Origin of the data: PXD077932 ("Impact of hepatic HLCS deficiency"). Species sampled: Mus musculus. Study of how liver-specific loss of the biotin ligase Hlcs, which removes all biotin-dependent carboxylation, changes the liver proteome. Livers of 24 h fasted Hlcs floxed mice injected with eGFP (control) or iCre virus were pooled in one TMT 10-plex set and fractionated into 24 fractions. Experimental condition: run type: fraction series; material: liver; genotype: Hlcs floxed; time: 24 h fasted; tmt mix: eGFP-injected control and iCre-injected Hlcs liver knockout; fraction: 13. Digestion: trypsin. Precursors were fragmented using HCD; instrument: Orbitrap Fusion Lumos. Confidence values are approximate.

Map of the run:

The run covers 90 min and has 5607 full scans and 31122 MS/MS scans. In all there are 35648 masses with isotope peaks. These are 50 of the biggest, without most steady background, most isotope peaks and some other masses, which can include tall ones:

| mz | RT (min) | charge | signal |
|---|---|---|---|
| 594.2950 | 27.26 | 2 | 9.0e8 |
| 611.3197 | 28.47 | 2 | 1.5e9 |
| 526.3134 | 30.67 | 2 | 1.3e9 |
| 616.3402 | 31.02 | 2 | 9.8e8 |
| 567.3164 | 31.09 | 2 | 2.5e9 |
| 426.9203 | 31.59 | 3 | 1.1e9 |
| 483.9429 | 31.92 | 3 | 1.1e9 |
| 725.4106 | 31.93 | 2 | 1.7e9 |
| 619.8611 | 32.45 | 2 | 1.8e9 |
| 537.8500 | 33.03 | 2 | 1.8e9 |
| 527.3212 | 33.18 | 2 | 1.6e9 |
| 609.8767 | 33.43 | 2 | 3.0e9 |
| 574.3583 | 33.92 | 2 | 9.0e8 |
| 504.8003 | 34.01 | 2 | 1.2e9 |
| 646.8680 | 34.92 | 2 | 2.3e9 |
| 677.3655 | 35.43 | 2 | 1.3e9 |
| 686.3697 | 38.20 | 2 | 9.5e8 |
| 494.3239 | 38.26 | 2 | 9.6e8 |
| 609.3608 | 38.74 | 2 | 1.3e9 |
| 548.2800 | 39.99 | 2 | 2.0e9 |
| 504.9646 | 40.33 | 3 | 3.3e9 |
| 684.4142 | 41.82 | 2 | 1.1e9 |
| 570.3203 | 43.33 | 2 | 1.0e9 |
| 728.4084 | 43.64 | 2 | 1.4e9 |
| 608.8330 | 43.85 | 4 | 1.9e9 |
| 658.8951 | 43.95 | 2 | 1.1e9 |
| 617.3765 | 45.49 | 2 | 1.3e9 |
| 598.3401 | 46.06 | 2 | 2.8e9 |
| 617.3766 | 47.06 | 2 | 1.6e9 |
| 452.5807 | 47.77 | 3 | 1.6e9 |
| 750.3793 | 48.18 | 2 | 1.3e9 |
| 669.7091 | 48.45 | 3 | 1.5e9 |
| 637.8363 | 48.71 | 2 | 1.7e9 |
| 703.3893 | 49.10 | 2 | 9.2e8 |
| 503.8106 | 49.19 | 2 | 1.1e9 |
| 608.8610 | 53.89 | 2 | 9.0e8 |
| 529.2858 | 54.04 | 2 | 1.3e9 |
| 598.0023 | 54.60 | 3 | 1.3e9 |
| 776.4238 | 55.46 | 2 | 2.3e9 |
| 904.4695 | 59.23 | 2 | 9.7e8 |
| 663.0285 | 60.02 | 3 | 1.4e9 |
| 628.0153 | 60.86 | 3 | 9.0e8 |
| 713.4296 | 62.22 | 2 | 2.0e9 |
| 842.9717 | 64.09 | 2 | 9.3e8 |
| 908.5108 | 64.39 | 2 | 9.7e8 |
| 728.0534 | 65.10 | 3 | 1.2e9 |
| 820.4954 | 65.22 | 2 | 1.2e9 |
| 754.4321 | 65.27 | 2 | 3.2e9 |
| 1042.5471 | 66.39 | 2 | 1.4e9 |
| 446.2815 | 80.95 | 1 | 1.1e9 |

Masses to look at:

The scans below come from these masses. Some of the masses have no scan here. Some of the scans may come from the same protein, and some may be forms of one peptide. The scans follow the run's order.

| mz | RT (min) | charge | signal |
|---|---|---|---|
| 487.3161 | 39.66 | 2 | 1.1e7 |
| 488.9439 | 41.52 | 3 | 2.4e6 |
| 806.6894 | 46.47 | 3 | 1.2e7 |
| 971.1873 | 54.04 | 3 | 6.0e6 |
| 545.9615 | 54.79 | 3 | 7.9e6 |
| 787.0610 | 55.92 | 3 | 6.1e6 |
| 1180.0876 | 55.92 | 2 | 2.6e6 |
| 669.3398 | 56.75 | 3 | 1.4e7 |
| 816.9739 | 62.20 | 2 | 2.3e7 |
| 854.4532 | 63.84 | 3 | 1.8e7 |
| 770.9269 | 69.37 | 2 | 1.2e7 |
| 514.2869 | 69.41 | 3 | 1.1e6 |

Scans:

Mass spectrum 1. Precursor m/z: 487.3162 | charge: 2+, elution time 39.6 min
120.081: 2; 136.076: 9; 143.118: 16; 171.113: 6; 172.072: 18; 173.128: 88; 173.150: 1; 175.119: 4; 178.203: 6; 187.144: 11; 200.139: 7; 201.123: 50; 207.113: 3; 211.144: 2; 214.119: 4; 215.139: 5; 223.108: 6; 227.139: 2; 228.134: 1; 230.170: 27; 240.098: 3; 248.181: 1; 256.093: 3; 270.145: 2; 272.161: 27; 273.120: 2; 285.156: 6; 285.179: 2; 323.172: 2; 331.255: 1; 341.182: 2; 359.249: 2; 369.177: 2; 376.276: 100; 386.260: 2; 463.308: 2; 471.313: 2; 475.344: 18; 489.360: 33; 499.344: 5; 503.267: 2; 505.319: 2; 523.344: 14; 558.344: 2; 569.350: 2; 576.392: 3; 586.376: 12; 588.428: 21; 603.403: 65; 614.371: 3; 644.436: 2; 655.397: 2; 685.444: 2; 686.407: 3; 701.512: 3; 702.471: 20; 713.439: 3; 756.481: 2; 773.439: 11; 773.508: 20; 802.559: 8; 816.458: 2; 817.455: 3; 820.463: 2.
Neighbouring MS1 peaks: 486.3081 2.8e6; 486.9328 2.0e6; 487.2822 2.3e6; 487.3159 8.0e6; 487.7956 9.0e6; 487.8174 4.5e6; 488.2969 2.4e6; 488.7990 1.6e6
Marked peaks:
* 376.276 = y1
* 489.360 = y2
* 603.403 = y3
* 702.471 = y4
* 773.508 = y5
* 201.123 = b2
* 272.161 = b3
* 359.249 = y1-NH3
* 586.376 = y3-NH3
* 685.444 = y4-NH3
* 756.481 = y5-NH3
* 173.128 = a2
* 143.118 = int AV-CO
* 171.113 = int AV
* 200.139 = int NI-CO
* 214.119 = int VN
* 228.134 = int NI
* 285.156 = int AVN
* 230.170 = cleaved tag
ID: SIAVNIK[TMT6plex]
Confidence: 98%
Other possibilities: -

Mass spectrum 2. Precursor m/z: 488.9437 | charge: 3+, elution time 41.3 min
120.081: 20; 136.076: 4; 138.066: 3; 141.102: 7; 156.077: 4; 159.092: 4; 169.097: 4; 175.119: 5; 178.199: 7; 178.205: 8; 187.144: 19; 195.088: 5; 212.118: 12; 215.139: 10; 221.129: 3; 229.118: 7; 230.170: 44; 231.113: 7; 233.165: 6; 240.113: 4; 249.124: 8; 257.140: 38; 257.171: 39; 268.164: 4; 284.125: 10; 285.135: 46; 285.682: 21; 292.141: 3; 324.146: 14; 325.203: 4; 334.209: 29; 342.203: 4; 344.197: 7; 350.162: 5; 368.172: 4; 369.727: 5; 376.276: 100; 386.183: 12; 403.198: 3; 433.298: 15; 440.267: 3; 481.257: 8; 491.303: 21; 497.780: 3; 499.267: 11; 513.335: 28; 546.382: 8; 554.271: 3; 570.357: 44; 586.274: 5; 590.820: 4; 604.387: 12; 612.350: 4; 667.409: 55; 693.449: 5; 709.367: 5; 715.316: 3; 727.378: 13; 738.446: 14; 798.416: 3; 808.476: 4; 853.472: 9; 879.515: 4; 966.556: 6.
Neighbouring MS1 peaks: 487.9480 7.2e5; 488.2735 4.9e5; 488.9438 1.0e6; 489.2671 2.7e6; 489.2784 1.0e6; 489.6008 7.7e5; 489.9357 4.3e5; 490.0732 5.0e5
Marked peaks:
* 376.276 = y1
* 513.335 = y2
* 257.171 = y2++
* 570.357 = y3
* 285.682 = y3++
* 667.409 = y4
* 334.209 = y4++
* 738.446 = y5
* 369.727 = y5++
* 853.472 = y6
* 966.556 = y7
* 285.135 = b2
* 386.183 = b3
* 499.267 = b4
* 612.350 = b5
* 727.378 = b6
* 798.416 = b7
* 368.172 = b3-H2O
* 481.257 = b4-H2O
* 709.367 = b6-H2O
* 257.140 = a2
* 141.102 = int AP-CO
* 169.097 = int AP
* 187.144 = int TI-CO
* 195.088 = int GH
* 215.139 = int TI
* 221.129 = int FT-CO
* 229.118 = int LD
* 231.113 = int FT-H2O
* 249.124 = int FT
* 284.125 = int DAP
* 292.141 = int PGH
* 342.203 = int ILD
* 120.081 = imm F
* 230.170 = cleaved tag
ID: HFTILDAPGHK[TMT6plex]
Confidence: 99%
Other possibilities: -

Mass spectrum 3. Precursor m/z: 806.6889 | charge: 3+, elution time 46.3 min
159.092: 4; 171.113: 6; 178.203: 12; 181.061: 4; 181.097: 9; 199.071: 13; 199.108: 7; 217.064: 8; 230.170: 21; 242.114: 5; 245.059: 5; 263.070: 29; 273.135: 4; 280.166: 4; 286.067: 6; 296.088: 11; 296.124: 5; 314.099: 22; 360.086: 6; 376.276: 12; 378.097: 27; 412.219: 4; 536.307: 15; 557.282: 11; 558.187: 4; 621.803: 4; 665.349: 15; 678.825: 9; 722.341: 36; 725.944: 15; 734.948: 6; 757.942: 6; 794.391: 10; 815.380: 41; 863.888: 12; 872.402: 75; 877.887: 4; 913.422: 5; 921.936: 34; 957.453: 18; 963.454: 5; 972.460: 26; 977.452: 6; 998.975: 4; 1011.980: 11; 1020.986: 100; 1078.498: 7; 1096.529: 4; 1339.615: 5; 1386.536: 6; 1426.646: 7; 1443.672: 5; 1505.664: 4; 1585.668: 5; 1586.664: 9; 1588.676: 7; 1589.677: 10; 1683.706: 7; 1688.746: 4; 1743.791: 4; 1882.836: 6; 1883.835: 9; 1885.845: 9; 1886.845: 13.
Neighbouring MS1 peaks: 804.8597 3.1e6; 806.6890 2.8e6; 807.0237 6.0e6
Marked peaks:
* 376.276 = y1
* 536.307 = y2
* 665.349 = y3
* 794.391 = y4
* 957.453 = y5
* 557.282 = y6++
* 621.803 = y7++
* 678.825 = y8++
* 1443.672 = y9
* 722.341 = y9++
* 815.380 = y10++
* 1743.791 = y11
* 872.402 = y11++
* 921.936 = y12++
* 972.460 = y13++
* 1020.986 = y14++
* 1078.498 = y15++
* 263.070 = b2
* 378.097 = b3
* 1096.529 = y6-NH3
* 1339.615 = y8-NH3
* 1426.646 = y9-NH3
* 863.888 = y11-NH3++
* 913.422 = y12-NH3++
* 963.454 = y13-H2O++
* 1011.980 = y14-H2O++
* 199.071 = b2-CH4SO
* 245.059 = b2-H2O
* 314.099 = b3-CH4SO
* 360.086 = b3-H2O
* 558.187 = b5-H2O
* 171.113 = int PT-CO
* 181.097 = int PT-H2O
* 199.108 = int PT
* 412.219 = int PTVN
* 159.092 = imm W
* 230.170 = cleaved tag
ID: M[Oxidation]DDPTVNWSNERYEEC[Carbamidomethyl]K[TMT6plex]
Confidence: 99%
Other possibilities: -

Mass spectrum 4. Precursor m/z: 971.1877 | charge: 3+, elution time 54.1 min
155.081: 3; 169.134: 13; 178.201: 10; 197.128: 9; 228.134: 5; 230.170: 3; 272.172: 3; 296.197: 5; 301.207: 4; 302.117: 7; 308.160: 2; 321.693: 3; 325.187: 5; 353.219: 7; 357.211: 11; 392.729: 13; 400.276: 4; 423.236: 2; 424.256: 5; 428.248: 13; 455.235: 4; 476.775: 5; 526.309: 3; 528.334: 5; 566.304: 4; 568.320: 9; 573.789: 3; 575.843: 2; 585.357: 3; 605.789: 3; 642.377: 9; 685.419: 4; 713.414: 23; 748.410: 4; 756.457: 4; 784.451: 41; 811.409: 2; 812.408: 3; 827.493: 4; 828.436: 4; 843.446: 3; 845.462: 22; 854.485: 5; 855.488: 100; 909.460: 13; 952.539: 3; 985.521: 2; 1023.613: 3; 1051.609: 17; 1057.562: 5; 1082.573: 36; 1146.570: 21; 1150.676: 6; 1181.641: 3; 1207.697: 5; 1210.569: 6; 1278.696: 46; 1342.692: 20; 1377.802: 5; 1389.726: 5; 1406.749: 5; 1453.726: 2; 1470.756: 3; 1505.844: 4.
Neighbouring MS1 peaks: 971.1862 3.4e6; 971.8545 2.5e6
Marked peaks:
* 272.172 = y2
* 568.320 = y5
* 812.408 = y7
* 909.460 = y8
* 455.235 = y8++
* 1210.569 = y11
* 605.789 = y11++
* 301.207 = b1
* 400.276 = b2
* 528.334 = b3
* 585.357 = b4
* 642.377 = b5
* 713.414 = b6
* 784.451 = b7
* 855.488 = b8
* 952.539 = b9
* 1051.609 = b10
* 1150.676 = b11
* 1207.697 = b12
* 1377.802 = b14
* 748.410 = y7-CH4SO
* 845.462 = y8-CH4SO
* 423.236 = y8-CH4SO++
* 1146.570 = y11-CH4SO
* 573.789 = y11-CH4SO++
* 1342.692 = y13-CH4SO
* 1470.756 = y14-CH4SO
* 685.419 = a6
* 756.457 = a7
* 827.493 = a8
* 1023.613 = a10
* 155.081 = int PG
* 169.134 = int PV-CO
* 197.128 = int PV
* 228.134 = int VQ
* 296.197 = int PVV
* 302.117 = int PGM[Oxidation]
* 325.187 = int VQP
* 353.219 = int PVVG
* 424.256 = int VQPV
* 230.170 = cleaved tag
ID: [TMT6plex]-AVQGGAAAPVVGAVQPVPGM[Oxidation]PPM[Oxidation]PQAPR
Confidence: 99%
Other possibilities: -

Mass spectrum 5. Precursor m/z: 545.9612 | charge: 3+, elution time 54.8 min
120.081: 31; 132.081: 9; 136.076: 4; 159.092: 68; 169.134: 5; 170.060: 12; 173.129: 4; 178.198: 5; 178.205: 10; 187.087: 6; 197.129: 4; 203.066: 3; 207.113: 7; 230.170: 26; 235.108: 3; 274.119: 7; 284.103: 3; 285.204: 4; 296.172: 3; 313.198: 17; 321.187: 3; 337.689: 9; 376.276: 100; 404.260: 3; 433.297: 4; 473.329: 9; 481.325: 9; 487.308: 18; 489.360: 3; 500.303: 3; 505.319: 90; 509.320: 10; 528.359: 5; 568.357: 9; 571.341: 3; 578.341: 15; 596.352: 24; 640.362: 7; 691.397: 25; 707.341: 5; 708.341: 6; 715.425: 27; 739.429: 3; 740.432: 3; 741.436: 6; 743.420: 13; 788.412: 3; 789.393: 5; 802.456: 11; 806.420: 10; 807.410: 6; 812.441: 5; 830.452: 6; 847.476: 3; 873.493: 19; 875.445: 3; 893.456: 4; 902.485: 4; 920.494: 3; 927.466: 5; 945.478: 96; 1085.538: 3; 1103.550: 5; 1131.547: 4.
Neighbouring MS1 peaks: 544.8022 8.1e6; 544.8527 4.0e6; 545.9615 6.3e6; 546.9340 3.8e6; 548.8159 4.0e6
Marked peaks:
* 376.276 = y1
* 505.319 = y2
* 691.397 = y3
* 806.420 = y4
* 893.456 = y5
* 313.198 = b3
* 509.320 = b5
* 596.352 = b6
* 743.420 = b7
* 830.452 = b8
* 945.478 = b9
* 487.308 = y2-H2O
* 337.689 = y3-NH3++
* 788.412 = y4-H2O
* 789.393 = y4-NH3
* 875.445 = y5-H2O
* 296.172 = b3-NH3
* 578.341 = b6-H2O
* 812.441 = b8-H2O
* 927.466 = b9-H2O
* 285.204 = a3
* 481.325 = a5
* 568.357 = a6
* 715.425 = a7
* 802.456 = a8
* 169.134 = int PV-CO
* 197.129 = int PV
* 203.066 = int SD
* 207.113 = int SF-CO
* 235.108 = int SF
* 120.081 = imm F
* 159.092 = imm W
* 230.170 = cleaved tag
ID: GVRPVSFSDWEK[TMT6plex]
Confidence: 99%
Other possibilities: -

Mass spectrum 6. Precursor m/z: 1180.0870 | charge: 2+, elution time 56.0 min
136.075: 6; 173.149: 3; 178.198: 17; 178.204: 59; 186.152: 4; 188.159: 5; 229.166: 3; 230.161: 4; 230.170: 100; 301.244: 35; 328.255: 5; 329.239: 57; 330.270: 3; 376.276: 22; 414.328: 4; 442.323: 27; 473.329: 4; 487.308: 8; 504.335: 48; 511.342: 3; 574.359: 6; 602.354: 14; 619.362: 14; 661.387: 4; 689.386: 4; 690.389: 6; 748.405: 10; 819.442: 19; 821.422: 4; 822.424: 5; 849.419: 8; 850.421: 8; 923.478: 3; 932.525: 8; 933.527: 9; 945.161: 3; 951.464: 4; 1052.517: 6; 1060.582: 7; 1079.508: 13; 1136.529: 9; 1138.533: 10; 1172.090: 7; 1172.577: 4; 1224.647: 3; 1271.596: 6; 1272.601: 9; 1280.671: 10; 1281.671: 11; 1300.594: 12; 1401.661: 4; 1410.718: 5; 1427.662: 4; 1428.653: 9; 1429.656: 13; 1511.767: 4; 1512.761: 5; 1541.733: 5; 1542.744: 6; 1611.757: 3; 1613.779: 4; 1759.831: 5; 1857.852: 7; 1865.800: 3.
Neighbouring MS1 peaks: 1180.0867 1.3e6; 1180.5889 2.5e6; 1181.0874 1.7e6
Marked peaks:
* 376.276 = y1
* 504.335 = y2
* 619.362 = y3
* 748.405 = y4
* 819.442 = y5
* 932.525 = y6
* 1060.582 = y7
* 1280.671 = y9
* 329.239 = b1
* 442.323 = b2
* 602.354 = b3
* 689.386 = b4
* 849.419 = b5
* 1079.508 = b7
* 1136.529 = b8
* 1427.662 = b10
* 487.308 = y2-NH3
* 301.244 = a1
* 414.328 = a2
* 574.359 = a3
* 661.387 = a4
* 821.422 = a5
* 136.075 = imm Y
* 230.170 = cleaved tag
* 822.424 = a5 isotope
* 850.421 = b5 isotope
* 1281.671 = y9 isotope
ID: [TMT6plex]-VIC[Carbamidomethyl]SC[Carbamidomethyl]TEGYQLAEDQK[TMT6plex]
Confidence: 99%
Other possibilities: -

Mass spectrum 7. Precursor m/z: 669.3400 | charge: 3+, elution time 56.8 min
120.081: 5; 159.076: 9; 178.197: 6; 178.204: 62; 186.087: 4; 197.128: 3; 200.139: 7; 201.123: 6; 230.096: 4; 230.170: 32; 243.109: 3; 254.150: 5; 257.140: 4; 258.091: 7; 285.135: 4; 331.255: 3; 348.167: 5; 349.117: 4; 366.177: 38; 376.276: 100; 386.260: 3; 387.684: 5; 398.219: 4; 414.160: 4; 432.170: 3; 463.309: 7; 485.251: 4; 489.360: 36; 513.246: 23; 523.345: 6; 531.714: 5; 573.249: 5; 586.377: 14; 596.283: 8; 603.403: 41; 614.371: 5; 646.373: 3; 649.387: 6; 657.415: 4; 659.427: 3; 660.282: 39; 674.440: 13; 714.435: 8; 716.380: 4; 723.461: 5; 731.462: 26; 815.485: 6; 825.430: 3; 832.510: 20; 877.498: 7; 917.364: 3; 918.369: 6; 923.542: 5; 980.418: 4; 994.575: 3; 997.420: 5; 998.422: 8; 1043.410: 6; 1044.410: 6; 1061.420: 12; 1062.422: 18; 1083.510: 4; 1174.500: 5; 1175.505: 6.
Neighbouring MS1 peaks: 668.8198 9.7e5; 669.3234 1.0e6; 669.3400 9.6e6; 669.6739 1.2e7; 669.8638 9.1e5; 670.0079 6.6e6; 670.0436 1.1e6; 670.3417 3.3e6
Marked peaks:
* 376.276 = y1
* 489.360 = y2
* 603.403 = y3
* 674.440 = y4
* 731.462 = y5
* 832.510 = y6
* 366.177 = b3
* 513.246 = b4
* 660.282 = b5
* 917.364 = b7
* 1061.420 = b9
* 1174.500 = b10
* 586.377 = y3-NH3
* 657.415 = y4-NH3
* 714.435 = y5-NH3
* 815.485 = y6-NH3
* 348.167 = b3-H2O
* 596.283 = b5-CH4SO
* 997.420 = b9-CH4SO
* 1043.410 = b9-H2O
* 201.123 = a2
* 485.251 = a4
* 159.076 = int TG
* 186.087 = int AN
* 230.096 = int PC[Carbamidomethyl]-CO
* 243.109 = int GAN
* 257.140 = int HF-CO
* 258.091 = int PC[Carbamidomethyl]
* 285.135 = int HF
* 398.219 = int IHF
* 432.170 = int HFM[Oxidation]
* 120.081 = imm F
* 230.170 = cleaved tag
* 1044.410 = b9-H2O isotope
* 1175.505 = b10 isotope
ID: DIHFM[Oxidation]PC[Carbamidomethyl]SGLTGANLK[TMT6plex]
Confidence: 70%
Other possibilities: DIHFM[Oxidation]PC[Carbamidomethyl]SGLTGANIK[TMT6plex], 30%
Mass alone cannot separate the I and L versions.

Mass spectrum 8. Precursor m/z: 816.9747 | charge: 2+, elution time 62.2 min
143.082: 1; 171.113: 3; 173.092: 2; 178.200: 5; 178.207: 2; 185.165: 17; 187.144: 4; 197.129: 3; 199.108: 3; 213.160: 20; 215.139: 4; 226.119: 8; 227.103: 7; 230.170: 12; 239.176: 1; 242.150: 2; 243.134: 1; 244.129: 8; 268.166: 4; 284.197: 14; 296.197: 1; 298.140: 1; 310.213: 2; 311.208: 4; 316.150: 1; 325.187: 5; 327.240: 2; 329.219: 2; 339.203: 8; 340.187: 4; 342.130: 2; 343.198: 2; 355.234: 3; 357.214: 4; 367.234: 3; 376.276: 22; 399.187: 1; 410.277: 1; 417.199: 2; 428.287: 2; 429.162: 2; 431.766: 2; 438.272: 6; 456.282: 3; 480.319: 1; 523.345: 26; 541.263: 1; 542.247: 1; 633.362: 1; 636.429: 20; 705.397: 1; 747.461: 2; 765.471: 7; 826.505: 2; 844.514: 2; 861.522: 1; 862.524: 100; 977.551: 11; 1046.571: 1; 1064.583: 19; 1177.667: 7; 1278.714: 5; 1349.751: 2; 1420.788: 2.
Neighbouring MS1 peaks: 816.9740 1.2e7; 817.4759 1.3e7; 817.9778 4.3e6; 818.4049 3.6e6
Marked peaks:
* 376.276 = y1
* 523.345 = y2
* 636.429 = y3
* 765.471 = y4
* 862.524 = y5
* 977.551 = y6
* 1064.583 = y7
* 1177.667 = y8
* 1278.714 = y9
* 1349.751 = y10
* 1420.788 = y11
* 213.160 = b2
* 284.197 = b3
* 355.234 = b4
* 456.282 = b5
* 747.461 = y4-H2O
* 844.514 = y5-H2O
* 1046.571 = y7-H2O
* 438.272 = b5-H2O
* 185.165 = a2
* 327.240 = a4
* 428.287 = a5
* 143.082 = int AA
* 171.113 = int VA
* 173.092 = int AT
* 187.144 = int TL-CO
* 197.129 = int TL-H2O
* 199.108 = int PE-CO
* 215.139 = int TL
* 226.119 = int AAT-H2O
* 227.103 = int PE
* 242.150 = int VAA
* 243.134 = int EL
* 244.129 = int AAT
* 298.140 = int LSD-H2O
* 316.150 = int LSD
* 340.187 = int PEL
* 342.130 = int DPE
* 343.198 = int VAAT
* 357.214 = int AATL
* 417.199 = int TLSD
* 429.162 = int SDPE
* 230.170 = cleaved tag
ID: IVAATLSDPELFK[TMT6plex]
Confidence: 99%
Other possibilities: -

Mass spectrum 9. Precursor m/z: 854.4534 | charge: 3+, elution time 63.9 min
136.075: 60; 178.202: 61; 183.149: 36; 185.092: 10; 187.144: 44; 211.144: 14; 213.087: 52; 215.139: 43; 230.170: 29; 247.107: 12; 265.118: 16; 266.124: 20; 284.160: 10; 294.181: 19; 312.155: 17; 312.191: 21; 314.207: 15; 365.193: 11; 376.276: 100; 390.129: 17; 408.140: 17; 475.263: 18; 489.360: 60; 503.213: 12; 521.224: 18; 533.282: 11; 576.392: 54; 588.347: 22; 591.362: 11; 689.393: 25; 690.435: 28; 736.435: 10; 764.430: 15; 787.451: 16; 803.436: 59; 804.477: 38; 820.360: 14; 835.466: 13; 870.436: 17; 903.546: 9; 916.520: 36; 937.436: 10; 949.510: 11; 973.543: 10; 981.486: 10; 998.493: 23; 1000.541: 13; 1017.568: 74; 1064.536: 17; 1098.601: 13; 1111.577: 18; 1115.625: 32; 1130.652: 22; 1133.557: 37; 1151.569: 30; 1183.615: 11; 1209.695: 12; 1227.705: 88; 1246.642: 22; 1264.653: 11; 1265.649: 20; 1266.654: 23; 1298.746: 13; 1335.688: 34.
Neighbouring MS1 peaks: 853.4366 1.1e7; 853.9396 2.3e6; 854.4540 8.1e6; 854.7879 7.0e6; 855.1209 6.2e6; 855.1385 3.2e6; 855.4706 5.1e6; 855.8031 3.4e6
Marked peaks:
* 376.276 = y1
* 489.360 = y2
* 576.392 = y3
* 690.435 = y4
* 804.477 = y5
* 903.546 = y6
* 1115.625 = y8
* 408.140 = b3
* 521.224 = b4
* 870.436 = b7
* 998.493 = b8
* 1111.577 = b9
* 787.451 = y5-NH3
* 1098.601 = y8-NH3
* 390.129 = b3-H2O
* 503.213 = b4-H2O
* 1265.649 = b11-H2O
* 265.118 = a2
* 312.155 = int PDV
* 365.193 = int VHQ
* 136.075 = imm Y
* 230.170 = cleaved tag
* 1266.654 = b11-H2O isotope
ID: EYDLIVHQLATYPDVNNSIK[TMT6plex]
Confidence: 99%
Other possibilities: -

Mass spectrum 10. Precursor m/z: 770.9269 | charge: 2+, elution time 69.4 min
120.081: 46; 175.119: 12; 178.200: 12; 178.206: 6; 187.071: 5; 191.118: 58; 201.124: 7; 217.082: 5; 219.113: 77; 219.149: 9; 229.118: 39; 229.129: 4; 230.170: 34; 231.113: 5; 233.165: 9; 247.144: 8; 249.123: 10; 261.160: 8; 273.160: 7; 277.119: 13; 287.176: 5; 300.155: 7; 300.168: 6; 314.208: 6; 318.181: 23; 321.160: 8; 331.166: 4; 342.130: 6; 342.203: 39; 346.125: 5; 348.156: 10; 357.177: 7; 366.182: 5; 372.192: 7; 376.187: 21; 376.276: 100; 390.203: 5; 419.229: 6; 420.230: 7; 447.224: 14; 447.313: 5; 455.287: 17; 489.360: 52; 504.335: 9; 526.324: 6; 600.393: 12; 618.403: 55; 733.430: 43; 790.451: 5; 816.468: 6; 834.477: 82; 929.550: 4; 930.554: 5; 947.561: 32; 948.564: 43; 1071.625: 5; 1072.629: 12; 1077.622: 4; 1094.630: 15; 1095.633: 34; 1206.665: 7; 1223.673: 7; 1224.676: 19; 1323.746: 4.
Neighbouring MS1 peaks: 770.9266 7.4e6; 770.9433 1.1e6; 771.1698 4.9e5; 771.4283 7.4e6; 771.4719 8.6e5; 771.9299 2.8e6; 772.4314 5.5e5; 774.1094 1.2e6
Marked peaks:
* 376.276 = y1
* 489.360 = y2
* 618.403 = y3
* 733.430 = y4
* 834.477 = y5
* 947.561 = y6
* 1094.630 = y7
* 1223.673 = y8
* 219.113 = b2
* 318.181 = b3
* 447.224 = b4
* 600.393 = y3-H2O
* 816.468 = y5-H2O
* 929.550 = y6-H2O
* 300.168 = b3-H2O
* 191.118 = a2
* 419.229 = a4
* 201.124 = int VE-CO
* 217.082 = int TD
* 219.149 = int FV-CO
* 229.118 = int VE
* 233.165 = int FL-CO
* 247.144 = int FV
* 249.123 = int EF-CO
* 261.160 = int FL
* 277.119 = int EF
* 346.125 = int TDE
* 372.192 = int EFL-H2O
* 376.187 = int FVE
* 390.203 = int EFL
* 120.081 = imm F
* 230.170 = cleaved tag
ID: AFVEFLTDEIK[TMT6plex]
Confidence: 99%
Other possibilities: -

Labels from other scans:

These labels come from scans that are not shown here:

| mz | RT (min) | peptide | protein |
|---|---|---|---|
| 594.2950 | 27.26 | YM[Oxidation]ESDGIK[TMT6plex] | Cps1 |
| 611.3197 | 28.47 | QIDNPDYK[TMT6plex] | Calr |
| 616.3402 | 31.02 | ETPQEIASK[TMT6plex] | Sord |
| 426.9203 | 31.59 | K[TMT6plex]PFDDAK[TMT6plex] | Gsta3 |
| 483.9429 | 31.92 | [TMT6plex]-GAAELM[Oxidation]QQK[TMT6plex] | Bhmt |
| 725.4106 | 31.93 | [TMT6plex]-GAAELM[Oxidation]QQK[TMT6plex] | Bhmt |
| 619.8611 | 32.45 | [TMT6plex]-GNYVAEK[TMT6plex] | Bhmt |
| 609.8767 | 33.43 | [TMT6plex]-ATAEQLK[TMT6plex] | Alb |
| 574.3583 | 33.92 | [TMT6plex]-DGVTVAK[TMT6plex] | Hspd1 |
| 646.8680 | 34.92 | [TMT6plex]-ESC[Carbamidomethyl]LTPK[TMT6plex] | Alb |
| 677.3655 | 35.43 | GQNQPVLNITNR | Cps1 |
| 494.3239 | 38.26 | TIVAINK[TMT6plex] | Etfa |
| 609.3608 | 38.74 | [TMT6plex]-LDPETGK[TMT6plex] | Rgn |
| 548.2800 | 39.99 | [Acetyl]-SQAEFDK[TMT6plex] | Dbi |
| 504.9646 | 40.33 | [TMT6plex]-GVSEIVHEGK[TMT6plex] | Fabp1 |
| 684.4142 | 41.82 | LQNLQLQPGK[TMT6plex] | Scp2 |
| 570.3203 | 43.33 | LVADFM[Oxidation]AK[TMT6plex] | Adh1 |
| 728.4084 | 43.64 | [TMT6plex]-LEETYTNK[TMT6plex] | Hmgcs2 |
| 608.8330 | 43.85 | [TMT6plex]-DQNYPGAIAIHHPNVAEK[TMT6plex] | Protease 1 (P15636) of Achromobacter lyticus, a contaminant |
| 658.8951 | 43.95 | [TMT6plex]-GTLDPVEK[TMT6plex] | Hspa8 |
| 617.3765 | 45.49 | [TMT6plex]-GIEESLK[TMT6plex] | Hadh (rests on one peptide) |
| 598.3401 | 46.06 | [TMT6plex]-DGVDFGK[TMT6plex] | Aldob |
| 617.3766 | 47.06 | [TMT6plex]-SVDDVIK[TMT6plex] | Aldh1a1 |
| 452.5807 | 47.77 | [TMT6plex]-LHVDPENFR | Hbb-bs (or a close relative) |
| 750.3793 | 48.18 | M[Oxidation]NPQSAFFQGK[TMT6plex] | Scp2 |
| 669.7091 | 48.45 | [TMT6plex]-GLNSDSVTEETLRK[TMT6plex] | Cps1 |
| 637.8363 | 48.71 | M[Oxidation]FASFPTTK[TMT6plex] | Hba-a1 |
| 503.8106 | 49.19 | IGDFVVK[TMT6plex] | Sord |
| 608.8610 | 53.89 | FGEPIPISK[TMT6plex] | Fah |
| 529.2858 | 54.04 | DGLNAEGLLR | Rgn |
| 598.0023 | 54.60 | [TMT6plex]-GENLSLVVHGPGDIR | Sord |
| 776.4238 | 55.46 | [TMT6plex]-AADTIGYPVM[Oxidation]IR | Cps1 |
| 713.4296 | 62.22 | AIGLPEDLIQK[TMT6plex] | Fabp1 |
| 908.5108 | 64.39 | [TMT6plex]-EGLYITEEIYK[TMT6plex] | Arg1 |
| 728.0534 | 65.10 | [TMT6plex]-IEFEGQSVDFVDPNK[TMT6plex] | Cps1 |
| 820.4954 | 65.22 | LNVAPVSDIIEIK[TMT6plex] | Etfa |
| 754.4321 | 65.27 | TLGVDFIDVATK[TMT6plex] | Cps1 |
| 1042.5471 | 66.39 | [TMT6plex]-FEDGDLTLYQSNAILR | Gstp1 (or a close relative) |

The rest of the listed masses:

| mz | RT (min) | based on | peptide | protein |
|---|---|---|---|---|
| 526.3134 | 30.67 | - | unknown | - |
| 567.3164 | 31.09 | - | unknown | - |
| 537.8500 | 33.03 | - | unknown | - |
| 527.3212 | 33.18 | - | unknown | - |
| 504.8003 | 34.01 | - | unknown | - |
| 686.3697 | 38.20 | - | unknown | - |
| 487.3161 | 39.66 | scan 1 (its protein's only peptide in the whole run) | SIAVNIK[TMT6plex] | Sugct (rests on one peptide) |
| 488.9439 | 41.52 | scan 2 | HFTILDAPGHK[TMT6plex] | Gspt1 (or a close relative) |
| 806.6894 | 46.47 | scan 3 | M[Oxidation]DDPTVNWSNERYEEC[Carbamidomethyl]K[TMT6plex] | Gspt1 |
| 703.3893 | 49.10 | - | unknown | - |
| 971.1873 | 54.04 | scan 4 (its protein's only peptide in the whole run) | [TMT6plex]-AVQGGAAAPVVGAVQPVPGM[Oxidation]PPM[Oxidation]PQAPR | Snrpa (rests on one peptide) |
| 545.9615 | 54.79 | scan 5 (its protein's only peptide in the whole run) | GVRPVSFSDWEK[TMT6plex] | Fdxr (rests on one peptide) |
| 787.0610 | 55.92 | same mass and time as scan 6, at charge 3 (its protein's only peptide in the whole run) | [TMT6plex]-VIC[Carbamidomethyl]SC[Carbamidomethyl]TEGYQLAEDQK[TMT6plex] | F9 (rests on one peptide) |
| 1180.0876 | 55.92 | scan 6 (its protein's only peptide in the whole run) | [TMT6plex]-VIC[Carbamidomethyl]SC[Carbamidomethyl]TEGYQLAEDQK[TMT6plex] | F9 (rests on one peptide) |
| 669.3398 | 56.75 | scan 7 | DIHFM[Oxidation]PC[Carbamidomethyl]SGLTGANLK[TMT6plex] (I or L uncertain) | Gspt1 (or a close relative) |
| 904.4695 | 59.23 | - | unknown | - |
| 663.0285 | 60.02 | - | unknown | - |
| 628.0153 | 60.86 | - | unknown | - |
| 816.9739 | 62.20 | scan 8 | IVAATLSDPELFK[TMT6plex] | Got1 |
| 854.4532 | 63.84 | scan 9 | EYDLIVHQLATYPDVNNSIK[TMT6plex] | Vps26a |
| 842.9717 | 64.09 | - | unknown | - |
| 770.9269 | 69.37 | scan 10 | AFVEFLTDEIK[TMT6plex] | C1qbp |
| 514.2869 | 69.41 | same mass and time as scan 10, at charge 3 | AFVEFLTDEIK[TMT6plex] | C1qbp |
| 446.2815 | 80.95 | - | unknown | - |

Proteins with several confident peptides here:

- Scans 2, 3 and 7: 3 peptides of Eukaryotic peptide chain release factor GTP-binding subunit ERF3A (Gspt1, Q8R050). These scans cover residues 290-300, 359-375 and 392-407 of its 636 residues. 2 of the peptides could also come from a close relative.